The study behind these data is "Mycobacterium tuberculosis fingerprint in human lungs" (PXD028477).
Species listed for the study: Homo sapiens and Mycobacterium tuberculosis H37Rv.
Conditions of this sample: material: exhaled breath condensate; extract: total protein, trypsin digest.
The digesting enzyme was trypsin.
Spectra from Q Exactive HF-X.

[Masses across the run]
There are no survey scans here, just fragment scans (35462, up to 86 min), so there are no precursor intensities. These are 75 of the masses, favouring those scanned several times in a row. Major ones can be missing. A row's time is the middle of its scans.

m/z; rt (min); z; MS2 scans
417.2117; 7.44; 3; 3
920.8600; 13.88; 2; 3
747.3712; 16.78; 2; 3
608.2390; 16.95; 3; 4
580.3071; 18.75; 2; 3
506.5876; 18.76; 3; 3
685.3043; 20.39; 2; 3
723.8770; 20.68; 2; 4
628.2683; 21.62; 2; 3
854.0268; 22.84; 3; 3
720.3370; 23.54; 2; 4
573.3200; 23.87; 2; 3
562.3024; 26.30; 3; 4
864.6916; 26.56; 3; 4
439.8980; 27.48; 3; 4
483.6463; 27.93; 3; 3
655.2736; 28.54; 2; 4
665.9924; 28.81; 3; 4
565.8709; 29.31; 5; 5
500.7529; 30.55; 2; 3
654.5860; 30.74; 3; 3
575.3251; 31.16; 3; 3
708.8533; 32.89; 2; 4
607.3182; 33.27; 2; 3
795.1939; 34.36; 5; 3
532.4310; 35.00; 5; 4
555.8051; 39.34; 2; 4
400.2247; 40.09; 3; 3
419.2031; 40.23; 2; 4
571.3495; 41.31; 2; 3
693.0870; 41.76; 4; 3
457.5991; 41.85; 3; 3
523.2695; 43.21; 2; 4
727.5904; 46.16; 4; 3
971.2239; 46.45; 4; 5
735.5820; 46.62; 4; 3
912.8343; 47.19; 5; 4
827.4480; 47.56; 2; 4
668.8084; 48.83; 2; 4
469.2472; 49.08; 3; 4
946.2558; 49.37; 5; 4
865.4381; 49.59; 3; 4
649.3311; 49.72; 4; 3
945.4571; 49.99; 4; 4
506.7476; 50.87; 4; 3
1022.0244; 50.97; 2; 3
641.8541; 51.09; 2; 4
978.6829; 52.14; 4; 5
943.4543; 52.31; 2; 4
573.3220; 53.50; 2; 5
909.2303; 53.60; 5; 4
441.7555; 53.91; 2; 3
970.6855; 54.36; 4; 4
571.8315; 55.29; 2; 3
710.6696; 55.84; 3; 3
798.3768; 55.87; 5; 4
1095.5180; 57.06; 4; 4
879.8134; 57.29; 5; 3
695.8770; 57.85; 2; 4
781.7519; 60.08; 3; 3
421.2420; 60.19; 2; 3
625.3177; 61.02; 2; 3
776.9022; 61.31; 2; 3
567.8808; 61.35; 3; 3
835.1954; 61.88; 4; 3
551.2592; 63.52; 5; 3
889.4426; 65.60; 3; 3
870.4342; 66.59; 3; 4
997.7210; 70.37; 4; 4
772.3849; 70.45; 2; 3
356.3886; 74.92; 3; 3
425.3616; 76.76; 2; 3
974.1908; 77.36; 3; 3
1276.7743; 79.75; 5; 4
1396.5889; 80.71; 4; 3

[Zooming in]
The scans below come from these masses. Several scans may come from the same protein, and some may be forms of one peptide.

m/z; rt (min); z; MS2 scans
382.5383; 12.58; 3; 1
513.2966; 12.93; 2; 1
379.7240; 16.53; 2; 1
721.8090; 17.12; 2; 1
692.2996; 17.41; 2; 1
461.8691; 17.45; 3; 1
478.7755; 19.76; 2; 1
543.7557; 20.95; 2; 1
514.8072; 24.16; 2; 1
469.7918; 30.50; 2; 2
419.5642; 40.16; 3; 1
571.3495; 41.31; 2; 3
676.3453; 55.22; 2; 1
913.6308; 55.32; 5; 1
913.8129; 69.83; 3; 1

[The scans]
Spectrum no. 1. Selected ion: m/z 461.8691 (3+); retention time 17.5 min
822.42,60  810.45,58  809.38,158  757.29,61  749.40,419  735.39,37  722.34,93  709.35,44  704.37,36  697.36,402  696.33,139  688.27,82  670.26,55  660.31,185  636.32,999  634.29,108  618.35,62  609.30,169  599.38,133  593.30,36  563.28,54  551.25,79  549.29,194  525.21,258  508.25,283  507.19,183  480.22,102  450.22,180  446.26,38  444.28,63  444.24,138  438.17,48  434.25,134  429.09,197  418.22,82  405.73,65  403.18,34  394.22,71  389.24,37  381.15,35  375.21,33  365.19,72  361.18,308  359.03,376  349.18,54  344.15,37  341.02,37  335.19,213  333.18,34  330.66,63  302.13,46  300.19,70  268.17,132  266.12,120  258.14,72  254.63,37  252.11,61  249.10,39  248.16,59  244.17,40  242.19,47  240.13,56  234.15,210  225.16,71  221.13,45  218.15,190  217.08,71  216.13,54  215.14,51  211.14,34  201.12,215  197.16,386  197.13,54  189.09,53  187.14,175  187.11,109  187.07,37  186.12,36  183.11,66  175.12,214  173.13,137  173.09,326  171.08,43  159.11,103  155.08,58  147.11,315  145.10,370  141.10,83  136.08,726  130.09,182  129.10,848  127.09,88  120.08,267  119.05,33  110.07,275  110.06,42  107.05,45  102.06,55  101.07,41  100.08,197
Proposed peptide: HQDGSYSTFGER (99%)
Peak annotations:
y1	175.12
y3	361.18
y4	508.25
y4^2+	254.63
y5	609.30
y6	696.33
b2	266.12
b3	381.15
b4	438.17
b5	525.21
b6	688.27
y3-NH3	344.15
b2-NH3	249.10
b5-H2O	507.19
b6-H2O	670.26
b7-H2O	757.29
Imm-Q	101.07
Imm-E	102.06
Imm-H	110.07
Imm-F	120.08
Imm-Y	136.08

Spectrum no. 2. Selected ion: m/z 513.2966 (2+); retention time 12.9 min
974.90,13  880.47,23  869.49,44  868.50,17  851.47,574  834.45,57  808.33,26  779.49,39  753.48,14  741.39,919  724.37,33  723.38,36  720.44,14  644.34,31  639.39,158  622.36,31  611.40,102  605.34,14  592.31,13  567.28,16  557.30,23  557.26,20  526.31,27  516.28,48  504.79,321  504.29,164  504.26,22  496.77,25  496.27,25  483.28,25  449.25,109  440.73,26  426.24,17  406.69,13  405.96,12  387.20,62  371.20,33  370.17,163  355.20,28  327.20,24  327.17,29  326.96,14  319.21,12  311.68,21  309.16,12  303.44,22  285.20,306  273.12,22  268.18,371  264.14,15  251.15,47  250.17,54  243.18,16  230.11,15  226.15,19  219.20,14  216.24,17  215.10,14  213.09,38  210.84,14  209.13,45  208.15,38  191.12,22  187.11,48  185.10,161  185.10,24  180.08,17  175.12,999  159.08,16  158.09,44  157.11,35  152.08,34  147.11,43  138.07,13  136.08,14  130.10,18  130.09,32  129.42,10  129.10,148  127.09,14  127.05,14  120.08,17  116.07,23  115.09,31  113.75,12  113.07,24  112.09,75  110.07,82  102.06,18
Proposed peptide: KRPSGIPDR (99%)
Peak annotations:
y1	175.12
y3	387.20
y5	557.30
y6	644.34
y7	741.39
y7^2+	371.20
y8^2+	449.25
b2	285.20
b5	526.31
b6	639.39
b8	851.47
b8^2+	426.24
y1-H2O	157.11
y1-NH3	158.09
y2-NH3	273.12
y3-NH3	370.17
y7-H2O	723.38
y7-NH3	724.37
y8-NH3	880.47
y8-NH3^2+	440.73
b2-NH3	268.18
b6-NH3	622.36
b8-NH3	834.45
a6	611.40
p-H2O^2+	504.29
p-NH3^2+	504.79
internal PD	213.09
internal PSGI	355.20
internal PSGIPD	567.28
Imm-R-NH3	112.09

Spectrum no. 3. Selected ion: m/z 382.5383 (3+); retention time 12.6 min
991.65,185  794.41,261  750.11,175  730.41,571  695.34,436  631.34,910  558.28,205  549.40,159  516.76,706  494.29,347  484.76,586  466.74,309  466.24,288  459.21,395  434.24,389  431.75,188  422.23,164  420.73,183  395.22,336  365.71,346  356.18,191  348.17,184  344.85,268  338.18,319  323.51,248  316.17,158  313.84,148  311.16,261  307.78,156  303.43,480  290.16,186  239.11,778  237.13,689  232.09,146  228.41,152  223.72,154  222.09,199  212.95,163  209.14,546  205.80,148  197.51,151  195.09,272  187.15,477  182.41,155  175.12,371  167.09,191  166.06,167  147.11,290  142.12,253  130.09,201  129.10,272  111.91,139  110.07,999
Proposed peptide: ITHVHVHM[Oxidation]R (98%)
Peak annotations:
y1	175.12
y3	459.21
y4	558.28
y5	695.34
y5^2+	348.17
y6	794.41
y7^2+	466.24
y7^3+	311.16
y8^2+	516.76
y8^3+	344.85
y3-CH4SO	395.22
y4-CH4SO	494.29
y5-CH4SO	631.34
y5-CH4SO^2+	316.17
y6-CH4SO	730.41
y7-CH4SO^2+	434.24
y8-CH4SO^2+	484.76
a2	187.15
internal THV	338.18
Imm-H	110.07
y7^2+ iso1	466.74

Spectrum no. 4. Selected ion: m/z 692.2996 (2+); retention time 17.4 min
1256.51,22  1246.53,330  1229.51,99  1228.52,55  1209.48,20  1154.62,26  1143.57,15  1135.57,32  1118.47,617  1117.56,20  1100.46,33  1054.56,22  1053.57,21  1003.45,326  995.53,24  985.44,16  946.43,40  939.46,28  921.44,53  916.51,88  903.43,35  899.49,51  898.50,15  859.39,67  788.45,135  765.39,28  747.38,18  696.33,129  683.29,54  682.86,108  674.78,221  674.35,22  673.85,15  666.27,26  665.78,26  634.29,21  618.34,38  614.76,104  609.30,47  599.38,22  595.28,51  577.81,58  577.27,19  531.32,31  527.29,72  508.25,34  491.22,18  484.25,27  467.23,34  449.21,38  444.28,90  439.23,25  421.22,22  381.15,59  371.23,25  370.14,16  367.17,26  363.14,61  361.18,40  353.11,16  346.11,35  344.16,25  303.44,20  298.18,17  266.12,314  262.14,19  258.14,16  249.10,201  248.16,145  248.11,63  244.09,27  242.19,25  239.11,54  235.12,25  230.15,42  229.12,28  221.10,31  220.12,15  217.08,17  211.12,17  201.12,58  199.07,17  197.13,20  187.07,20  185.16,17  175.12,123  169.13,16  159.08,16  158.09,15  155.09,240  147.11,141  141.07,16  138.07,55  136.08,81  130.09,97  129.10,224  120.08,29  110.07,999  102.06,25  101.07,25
The same neutral mass as scan 1, in a different charge state and at about the same time. Recurring here: that scan's b2, b3, y1, y3, y4, y5 and y6.
Proposed peptide: HQDGSYSTFGER (99%)
Peak annotations:
y1	175.12
y3	361.18
y4	508.25
y5	609.30
y6	696.33
y7	859.39
y8	946.43
y9	1003.45
y10	1118.47
y11	1246.53
b2	266.12
b3	381.15
b11	1209.48
y1-NH3	158.09
y3-NH3	344.16
y4-NH3	491.22
y9-H2O	985.44
y10-H2O	1100.46
y11-H2O	1228.52
y11-NH3	1229.51
y11-H2O^2+	614.76
b2-H2O	248.11
b2-NH3	249.10
b3-H2O	363.14
p-H2O^2+	683.29
internal GE-CO	159.08
internal GE	187.07
internal QD	244.09
Imm-Q	101.07
Imm-E	102.06
Imm-H	110.07
Imm-F	120.08
Imm-Y	136.08

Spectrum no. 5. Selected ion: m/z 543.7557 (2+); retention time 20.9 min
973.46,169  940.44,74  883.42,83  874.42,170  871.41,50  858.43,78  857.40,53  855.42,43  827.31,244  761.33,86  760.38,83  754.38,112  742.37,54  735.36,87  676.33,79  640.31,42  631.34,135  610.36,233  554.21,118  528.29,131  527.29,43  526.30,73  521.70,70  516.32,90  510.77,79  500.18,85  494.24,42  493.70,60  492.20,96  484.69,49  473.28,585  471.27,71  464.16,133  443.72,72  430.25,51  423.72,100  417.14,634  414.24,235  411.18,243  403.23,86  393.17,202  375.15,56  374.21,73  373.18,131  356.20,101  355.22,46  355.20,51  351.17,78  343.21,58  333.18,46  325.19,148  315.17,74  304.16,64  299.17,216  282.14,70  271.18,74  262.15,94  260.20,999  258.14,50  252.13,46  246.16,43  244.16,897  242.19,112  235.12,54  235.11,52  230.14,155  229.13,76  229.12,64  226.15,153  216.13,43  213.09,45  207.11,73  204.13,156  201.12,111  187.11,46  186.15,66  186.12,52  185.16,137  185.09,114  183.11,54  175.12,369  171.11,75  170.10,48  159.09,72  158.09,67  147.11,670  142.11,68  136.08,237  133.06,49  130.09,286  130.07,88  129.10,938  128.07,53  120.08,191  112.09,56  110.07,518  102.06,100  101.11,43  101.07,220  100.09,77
Proposed peptide: DPNEDIVER (90%)
Peak annotations:
y1	175.12
y2	304.16
y3	403.23
y4	516.32
y5	631.34
y6	760.38
y7	874.42
b2	213.09
y1-NH3	158.09
y6-H2O	742.37
y7-NH3	857.40
a2	185.09
Imm-E	102.06
Imm-R-NH3	112.09

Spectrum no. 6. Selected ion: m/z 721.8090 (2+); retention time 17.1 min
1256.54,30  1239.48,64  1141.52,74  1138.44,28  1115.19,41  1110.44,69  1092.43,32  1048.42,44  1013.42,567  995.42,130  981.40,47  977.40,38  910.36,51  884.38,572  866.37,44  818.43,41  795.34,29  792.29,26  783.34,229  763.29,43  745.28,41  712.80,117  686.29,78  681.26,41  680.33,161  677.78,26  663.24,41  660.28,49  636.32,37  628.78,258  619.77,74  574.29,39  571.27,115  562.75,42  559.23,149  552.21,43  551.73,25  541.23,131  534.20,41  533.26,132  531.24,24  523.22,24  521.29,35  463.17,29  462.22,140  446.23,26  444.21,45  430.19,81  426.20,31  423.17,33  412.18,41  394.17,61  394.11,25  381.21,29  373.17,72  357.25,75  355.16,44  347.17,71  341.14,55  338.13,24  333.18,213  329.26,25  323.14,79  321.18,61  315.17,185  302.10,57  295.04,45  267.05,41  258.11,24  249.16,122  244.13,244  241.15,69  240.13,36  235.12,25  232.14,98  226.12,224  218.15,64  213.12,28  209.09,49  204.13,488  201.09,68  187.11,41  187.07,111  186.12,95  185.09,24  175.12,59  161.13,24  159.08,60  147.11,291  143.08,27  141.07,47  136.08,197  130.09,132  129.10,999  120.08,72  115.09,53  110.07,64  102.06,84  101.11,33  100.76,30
Proposed peptide: ADDKETCFAEEGK (99%)
Peak annotations:
y1	147.11
y2	204.13
y3	333.18
y4	462.22
y5	533.26
y6	680.33
y7	783.34
y8	884.38
y9	1013.42
y10	1141.52
y10^2+	571.27
y11	1256.54
y11^2+	628.78
y12^2+	686.29
b2	187.07
b3	302.10
b4	430.19
b5	559.23
b6	660.28
b7	763.29
b8	910.36
b9	981.40
b10	1110.44
b11	1239.48
y1-H2O	129.10
y1-NH3	130.09
y2-H2O	186.12
y2-NH3	187.11
y3-H2O	315.17
y4-H2O	444.21
y8-H2O	866.37
y9-H2O	995.42
y10-NH3^2+	562.75
y11-H2O^2+	619.77
y12-NH3^2+	677.78
b4-H2O	412.18
b5-H2O	541.23
b7-H2O	745.28
b10-H2O	1092.43
a2	159.08
a5	531.24
p-H2O^2+	712.80
internal AE	201.09
internal DK	244.13
internal DKE-H2O	355.16
internal DKE	373.17
internal TCFA	423.17
Imm-K	101.11
Imm-E	102.06
Imm-F	120.08

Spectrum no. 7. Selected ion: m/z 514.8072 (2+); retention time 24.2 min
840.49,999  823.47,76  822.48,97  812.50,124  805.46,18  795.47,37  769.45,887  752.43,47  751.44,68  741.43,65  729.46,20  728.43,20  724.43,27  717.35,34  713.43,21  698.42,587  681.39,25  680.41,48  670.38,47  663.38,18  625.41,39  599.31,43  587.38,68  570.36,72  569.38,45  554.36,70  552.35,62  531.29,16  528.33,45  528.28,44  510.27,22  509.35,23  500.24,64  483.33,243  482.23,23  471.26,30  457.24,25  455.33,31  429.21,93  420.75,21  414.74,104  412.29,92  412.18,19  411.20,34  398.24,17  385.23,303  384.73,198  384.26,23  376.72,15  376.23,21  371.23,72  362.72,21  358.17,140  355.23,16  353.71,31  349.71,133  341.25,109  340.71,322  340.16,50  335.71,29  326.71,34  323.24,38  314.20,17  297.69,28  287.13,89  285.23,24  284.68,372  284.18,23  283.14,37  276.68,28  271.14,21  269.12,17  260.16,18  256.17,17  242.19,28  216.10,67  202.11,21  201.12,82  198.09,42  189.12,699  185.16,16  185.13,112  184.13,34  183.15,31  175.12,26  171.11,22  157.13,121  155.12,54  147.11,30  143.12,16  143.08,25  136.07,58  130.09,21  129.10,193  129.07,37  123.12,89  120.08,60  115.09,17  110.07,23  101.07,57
Proposed peptide: KLVAASQAALG (99%)
Peak annotations:
y2	189.12
y3	260.16
b2	242.19
b3	341.25
b4	412.29
b5	483.33
b6	570.36
b7	698.42
b7^2+	349.71
b8	769.45
b8^2+	385.23
b9	840.49
b9^2+	420.75
y2-H2O	171.11
y6-H2O	528.28
b3-H2O	323.24
b6-H2O	552.35
b6-H2O^2+	276.68
b7-H2O	680.41
b7-NH3	681.39
b7-H2O^2+	340.71
b8-H2O	751.44
b8-NH3	752.43
b8-H2O^2+	376.23
b8-NH3^2+	376.72
b9-H2O	822.48
b9-NH3	823.47
a5	455.33
a9	812.50
internal AA-CO	115.09
internal AA	143.08
internal AL-CO	157.13
internal AL	185.13
internal SQ-H2O	198.09
internal SQ	216.10
internal AAL	256.17
internal ASQ-H2O	269.12
internal QAA	271.14
internal ASQ	287.13
internal LVAA	355.23
internal AASQ	358.17
Imm-Q	101.07

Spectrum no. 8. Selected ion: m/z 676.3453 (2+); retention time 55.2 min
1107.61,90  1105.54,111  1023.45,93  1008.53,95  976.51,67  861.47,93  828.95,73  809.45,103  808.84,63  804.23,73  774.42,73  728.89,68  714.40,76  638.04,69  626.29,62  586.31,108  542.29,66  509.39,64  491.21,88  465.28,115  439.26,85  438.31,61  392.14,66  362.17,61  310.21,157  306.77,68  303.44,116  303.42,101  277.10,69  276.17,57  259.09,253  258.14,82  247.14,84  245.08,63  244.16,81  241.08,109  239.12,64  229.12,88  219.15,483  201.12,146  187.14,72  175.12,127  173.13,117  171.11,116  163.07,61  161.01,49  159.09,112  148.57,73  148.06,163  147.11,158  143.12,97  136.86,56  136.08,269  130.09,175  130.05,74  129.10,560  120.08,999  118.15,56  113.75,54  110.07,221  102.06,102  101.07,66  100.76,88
Proposed peptide: VFDEFKPLVEE (99%)
Peak annotations:
y1	148.06
y2	277.10
y5	586.31
y6	714.40
y7	861.47
y9	1105.54
b2	247.14
b3	362.17
b4	491.21
b8	976.51
y1-H2O	130.05
y2-H2O	259.09
a2	219.15
internal PLV	310.21
internal FDE	392.14
internal KPLV	438.31
internal PLVE	439.26
Imm-E	102.06
Imm-F	120.08

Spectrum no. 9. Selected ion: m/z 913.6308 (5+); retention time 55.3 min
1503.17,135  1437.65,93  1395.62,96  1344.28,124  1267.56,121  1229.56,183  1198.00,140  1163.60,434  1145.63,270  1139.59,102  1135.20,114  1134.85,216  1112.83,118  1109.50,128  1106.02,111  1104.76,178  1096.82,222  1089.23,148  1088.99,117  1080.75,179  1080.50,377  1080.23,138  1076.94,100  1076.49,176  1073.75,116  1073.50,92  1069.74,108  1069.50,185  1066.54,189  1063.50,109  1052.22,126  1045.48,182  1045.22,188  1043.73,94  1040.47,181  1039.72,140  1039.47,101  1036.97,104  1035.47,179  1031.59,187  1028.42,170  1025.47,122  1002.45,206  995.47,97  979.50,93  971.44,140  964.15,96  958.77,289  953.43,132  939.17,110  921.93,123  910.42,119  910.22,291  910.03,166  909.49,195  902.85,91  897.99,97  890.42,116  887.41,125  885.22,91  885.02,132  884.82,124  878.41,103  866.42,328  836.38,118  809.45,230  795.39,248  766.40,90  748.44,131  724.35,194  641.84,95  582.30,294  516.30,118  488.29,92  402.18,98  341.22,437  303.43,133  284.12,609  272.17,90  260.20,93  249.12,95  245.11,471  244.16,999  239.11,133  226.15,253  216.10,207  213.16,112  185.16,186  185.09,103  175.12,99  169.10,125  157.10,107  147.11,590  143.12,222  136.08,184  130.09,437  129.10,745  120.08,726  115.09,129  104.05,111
Proposed peptide: LKEC[Carbamidomethyl]C[Carbamidomethyl]EKPLLEKSHC[Cysteinyl]IAEVENDEMPADLPSLAADFVESK (30%)
Peak annotations:
y1	147.11
y6	724.35
y7	795.39
y8	866.42
y9	979.50
y10	1066.54
y11	1163.60
y11^2+	582.30
b8	1045.48
b23^2+	1437.65
b23^3+	958.77
b24^2+	1503.17
b24^3+	1002.45
b27^3+	1096.82
y1-H2O	129.10
y1-NH3	130.09
y20-H2O^2+	1080.50
p-H2O^5+	910.03
p-NH3^5+	910.22
internal PAD	284.12
Imm-M	104.05
Imm-F	120.08
p-NH3^5+ iso1	910.42

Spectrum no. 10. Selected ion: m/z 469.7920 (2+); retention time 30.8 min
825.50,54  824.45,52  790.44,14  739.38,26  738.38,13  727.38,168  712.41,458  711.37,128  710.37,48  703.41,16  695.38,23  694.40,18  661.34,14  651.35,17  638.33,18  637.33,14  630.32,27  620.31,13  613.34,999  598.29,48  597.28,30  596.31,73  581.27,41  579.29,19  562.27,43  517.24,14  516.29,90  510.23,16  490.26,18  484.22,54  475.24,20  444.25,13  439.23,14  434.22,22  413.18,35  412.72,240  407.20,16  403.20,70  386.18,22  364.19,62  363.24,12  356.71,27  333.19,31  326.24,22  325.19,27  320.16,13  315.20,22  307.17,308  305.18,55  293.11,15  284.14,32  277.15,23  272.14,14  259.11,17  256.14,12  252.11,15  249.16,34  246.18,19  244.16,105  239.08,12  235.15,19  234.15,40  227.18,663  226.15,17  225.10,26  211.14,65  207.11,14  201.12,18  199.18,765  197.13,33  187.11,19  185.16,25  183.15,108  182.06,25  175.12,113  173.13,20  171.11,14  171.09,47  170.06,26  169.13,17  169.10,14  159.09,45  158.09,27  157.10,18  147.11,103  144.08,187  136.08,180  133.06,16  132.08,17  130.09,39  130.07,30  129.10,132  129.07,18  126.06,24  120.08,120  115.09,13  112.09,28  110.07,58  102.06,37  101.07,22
Proposed peptide: IIVPLNNR (99%)
Peak annotations:
y1	175.12
y3	403.20
y4	516.29
y5	613.34
y5^2+	307.17
y6	712.41
y6^2+	356.71
y7	825.50
b2	227.18
b3	326.24
y1-NH3	158.09
y2-NH3	272.14
y3-NH3	386.18
y5-NH3	596.31
y6-NH3	695.38
a2	199.18
internal VP-CO	169.13
internal PL-CO	183.15
internal VP	197.13
internal PL	211.14
internal PLN	325.19
internal PLNN	439.23
Imm-R-NH3	112.09

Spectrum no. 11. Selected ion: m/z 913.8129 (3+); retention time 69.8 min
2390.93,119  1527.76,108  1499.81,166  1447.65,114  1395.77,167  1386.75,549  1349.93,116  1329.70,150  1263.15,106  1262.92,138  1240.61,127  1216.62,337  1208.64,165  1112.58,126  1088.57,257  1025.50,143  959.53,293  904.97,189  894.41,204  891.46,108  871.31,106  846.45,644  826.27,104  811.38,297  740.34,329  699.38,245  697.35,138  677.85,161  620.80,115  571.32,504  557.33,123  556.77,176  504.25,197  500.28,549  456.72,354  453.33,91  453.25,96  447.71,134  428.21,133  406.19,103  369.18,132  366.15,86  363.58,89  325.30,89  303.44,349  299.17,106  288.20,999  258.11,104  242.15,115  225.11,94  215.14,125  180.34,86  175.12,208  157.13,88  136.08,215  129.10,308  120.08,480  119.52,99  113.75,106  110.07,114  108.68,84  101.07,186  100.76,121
Proposed peptide: HQM[Oxidation]DLVATLSQLGLQELFQAPDLR (99%)
Peak annotations:
y1	175.12
y2	288.20
y4	500.28
y5	571.32
y6	699.38
y7	846.45
y8	959.53
y9	1088.57
y10	1216.62
y11	1329.70
y12	1386.75
y13	1499.81
b6	740.34
b7	811.38
b7^2+	406.19
b8^2+	456.72
b9	1025.50
b10^2+	556.77
b11	1240.61
b11^2+	620.80
b8-H2O	894.41
b8-H2O^2+	447.71
b9-H2O^2+	504.25
b13-NH3^2+	697.35
internal TL	215.14
internal QL	242.15
internal QE	258.11
internal QLG	299.17
internal GLQE	428.21
Imm-Q	101.07
Imm-H	110.07
Imm-F	120.08

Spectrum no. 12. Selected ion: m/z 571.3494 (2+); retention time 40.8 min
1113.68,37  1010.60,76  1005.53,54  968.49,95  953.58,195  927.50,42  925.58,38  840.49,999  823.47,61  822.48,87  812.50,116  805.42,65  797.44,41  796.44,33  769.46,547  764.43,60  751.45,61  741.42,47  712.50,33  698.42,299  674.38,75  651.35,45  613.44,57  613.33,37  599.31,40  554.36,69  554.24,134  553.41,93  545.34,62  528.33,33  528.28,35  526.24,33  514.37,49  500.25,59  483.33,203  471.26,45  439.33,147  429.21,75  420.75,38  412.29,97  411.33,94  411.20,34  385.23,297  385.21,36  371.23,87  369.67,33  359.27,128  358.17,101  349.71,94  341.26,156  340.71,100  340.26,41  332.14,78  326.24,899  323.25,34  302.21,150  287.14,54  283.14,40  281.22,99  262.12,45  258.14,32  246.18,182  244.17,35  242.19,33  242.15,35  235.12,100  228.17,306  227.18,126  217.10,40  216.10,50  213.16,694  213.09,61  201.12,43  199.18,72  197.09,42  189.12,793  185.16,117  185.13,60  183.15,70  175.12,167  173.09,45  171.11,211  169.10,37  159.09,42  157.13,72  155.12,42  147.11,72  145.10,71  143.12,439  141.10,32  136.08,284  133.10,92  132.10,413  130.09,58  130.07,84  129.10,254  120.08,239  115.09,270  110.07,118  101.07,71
Against scan 7, the neutral mass is about 113.08 Da heavier. Recurring here: that scan's b4, b5, b7, b7^2+, b8, b8^2+, b9 and b9^2+. Moved by the same mass: scan 7's y2 to 302.21 (y3 here).
Proposed peptide: KLVAASQAALGL (99%)
Peak annotations:
y1	132.10
y2	189.12
y3	302.21
b2	242.19
b3	341.26
b4	412.29
b5	483.33
b7	698.42
b7^2+	349.71
b8	769.46
b8^2+	385.23
b9	840.49
b9^2+	420.75
b10	953.58
b11	1010.60
y2-H2O	171.11
b3-H2O	323.25
b7-H2O^2+	340.71
b8-H2O	751.45
b9-H2O	822.48
b9-NH3	823.47
a9	812.50
a10	925.58
internal VAA	242.15
internal ASQ	287.14
internal AASQ	358.17
Imm-Q	101.07

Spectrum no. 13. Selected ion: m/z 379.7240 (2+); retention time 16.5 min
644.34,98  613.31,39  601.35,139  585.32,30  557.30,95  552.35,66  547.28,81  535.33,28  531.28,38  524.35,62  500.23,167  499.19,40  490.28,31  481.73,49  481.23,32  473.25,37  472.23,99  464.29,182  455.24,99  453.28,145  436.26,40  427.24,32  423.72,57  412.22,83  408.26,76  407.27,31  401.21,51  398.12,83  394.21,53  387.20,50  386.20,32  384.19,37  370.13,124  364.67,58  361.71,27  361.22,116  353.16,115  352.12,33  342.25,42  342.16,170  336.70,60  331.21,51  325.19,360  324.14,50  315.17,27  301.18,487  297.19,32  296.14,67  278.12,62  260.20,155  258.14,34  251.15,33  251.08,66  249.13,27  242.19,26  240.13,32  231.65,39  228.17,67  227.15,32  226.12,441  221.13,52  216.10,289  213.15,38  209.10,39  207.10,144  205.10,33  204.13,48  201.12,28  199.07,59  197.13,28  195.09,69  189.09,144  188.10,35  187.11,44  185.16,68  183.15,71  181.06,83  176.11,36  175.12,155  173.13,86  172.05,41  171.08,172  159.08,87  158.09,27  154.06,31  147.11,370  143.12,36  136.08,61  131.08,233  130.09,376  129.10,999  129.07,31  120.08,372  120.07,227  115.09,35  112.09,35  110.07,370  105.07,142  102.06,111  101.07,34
Proposed peptide: no reliable match

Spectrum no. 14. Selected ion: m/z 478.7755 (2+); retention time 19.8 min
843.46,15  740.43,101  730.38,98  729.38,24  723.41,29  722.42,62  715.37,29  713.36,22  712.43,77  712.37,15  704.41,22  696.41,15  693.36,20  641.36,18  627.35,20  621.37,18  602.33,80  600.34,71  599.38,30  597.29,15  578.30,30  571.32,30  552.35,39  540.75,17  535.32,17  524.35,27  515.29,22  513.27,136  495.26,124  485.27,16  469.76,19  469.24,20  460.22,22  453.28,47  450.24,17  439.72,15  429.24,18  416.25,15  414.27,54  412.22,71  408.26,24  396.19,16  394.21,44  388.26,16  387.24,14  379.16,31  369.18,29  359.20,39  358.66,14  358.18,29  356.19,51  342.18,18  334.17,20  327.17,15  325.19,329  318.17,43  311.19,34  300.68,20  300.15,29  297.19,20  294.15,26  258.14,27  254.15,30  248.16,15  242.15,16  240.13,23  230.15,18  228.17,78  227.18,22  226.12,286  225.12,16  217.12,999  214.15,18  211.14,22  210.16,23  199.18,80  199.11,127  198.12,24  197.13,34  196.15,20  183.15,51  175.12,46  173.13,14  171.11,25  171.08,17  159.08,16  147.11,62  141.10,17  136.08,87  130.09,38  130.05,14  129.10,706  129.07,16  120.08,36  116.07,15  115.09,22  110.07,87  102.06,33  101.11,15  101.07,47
Proposed peptide: KVPQVSTPT (99%)
Peak annotations:
y2	217.12
y3	318.17
y7	729.38
b2	228.17
b4	453.28
b5	552.35
b7	740.43
y1-H2O	102.06
y2-H2O	199.11
y3-H2O	300.15
b2-H2O	210.16
b2-NH3	211.14
b5-NH3	535.32
b6-H2O	621.37
b6-H2O^2+	311.19
b7-H2O	722.42
b7-NH3	723.41
a1	101.11
a5	524.35
a7	712.43
internal VPQ	325.19
internal PQVS	412.22
internal PQVST	513.27
Imm-Q	101.07

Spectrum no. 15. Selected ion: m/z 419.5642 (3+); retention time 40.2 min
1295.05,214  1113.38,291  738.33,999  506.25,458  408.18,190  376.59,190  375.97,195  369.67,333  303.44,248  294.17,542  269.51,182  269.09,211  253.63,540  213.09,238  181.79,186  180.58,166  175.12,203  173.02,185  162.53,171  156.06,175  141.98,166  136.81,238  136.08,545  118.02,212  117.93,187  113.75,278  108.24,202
Proposed peptide: no peptide assigned

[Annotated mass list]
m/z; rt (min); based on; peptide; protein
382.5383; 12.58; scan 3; ITHVHVHM[Oxidation]R; PROZ
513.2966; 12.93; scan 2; KRPSGIPDR; IGLV1-51
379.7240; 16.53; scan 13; unknown; -
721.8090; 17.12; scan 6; ADDKETCFAEEGK; ALB
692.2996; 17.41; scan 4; HQDGSYSTFGER; PZP
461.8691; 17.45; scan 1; HQDGSYSTFGER; PZP
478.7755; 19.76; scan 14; KVPQVSTPT; ALB
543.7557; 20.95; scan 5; DPNEDIVER; JCHAIN
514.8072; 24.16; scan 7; KLVAASQAALG; ALB
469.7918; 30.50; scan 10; IIVPLNNR; JCHAIN
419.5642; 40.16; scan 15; unknown; -
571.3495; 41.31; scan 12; KLVAASQAALGL; ALB
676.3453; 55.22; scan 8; VFDEFKPLVEE; ALB
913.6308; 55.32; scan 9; LKEC[Carbamidomethyl]C[Carbamidomethyl]EKPLLEKSHC[Cysteinyl]IAEVENDEMPADLPSLAADFVESK (only a guess); ALB, if the peptide is right
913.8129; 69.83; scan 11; HQM[Oxidation]DLVATLSQLGLQELFQAPDLR; SERPINF2

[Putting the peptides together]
- Scans 5 and 10: 2 peptides of Immunoglobulin J chain (JCHAIN, P01591). These scans cover residues 50-58 and 62-69 of its 159 residues.
- Scans 6, 7, 8, 12 and 14: 5 peptides of Albumin (ALB, P02768). These scans cover residues 397-407, 438-446 and 585-609 of its 609 residues. Scan 9 may belong here too.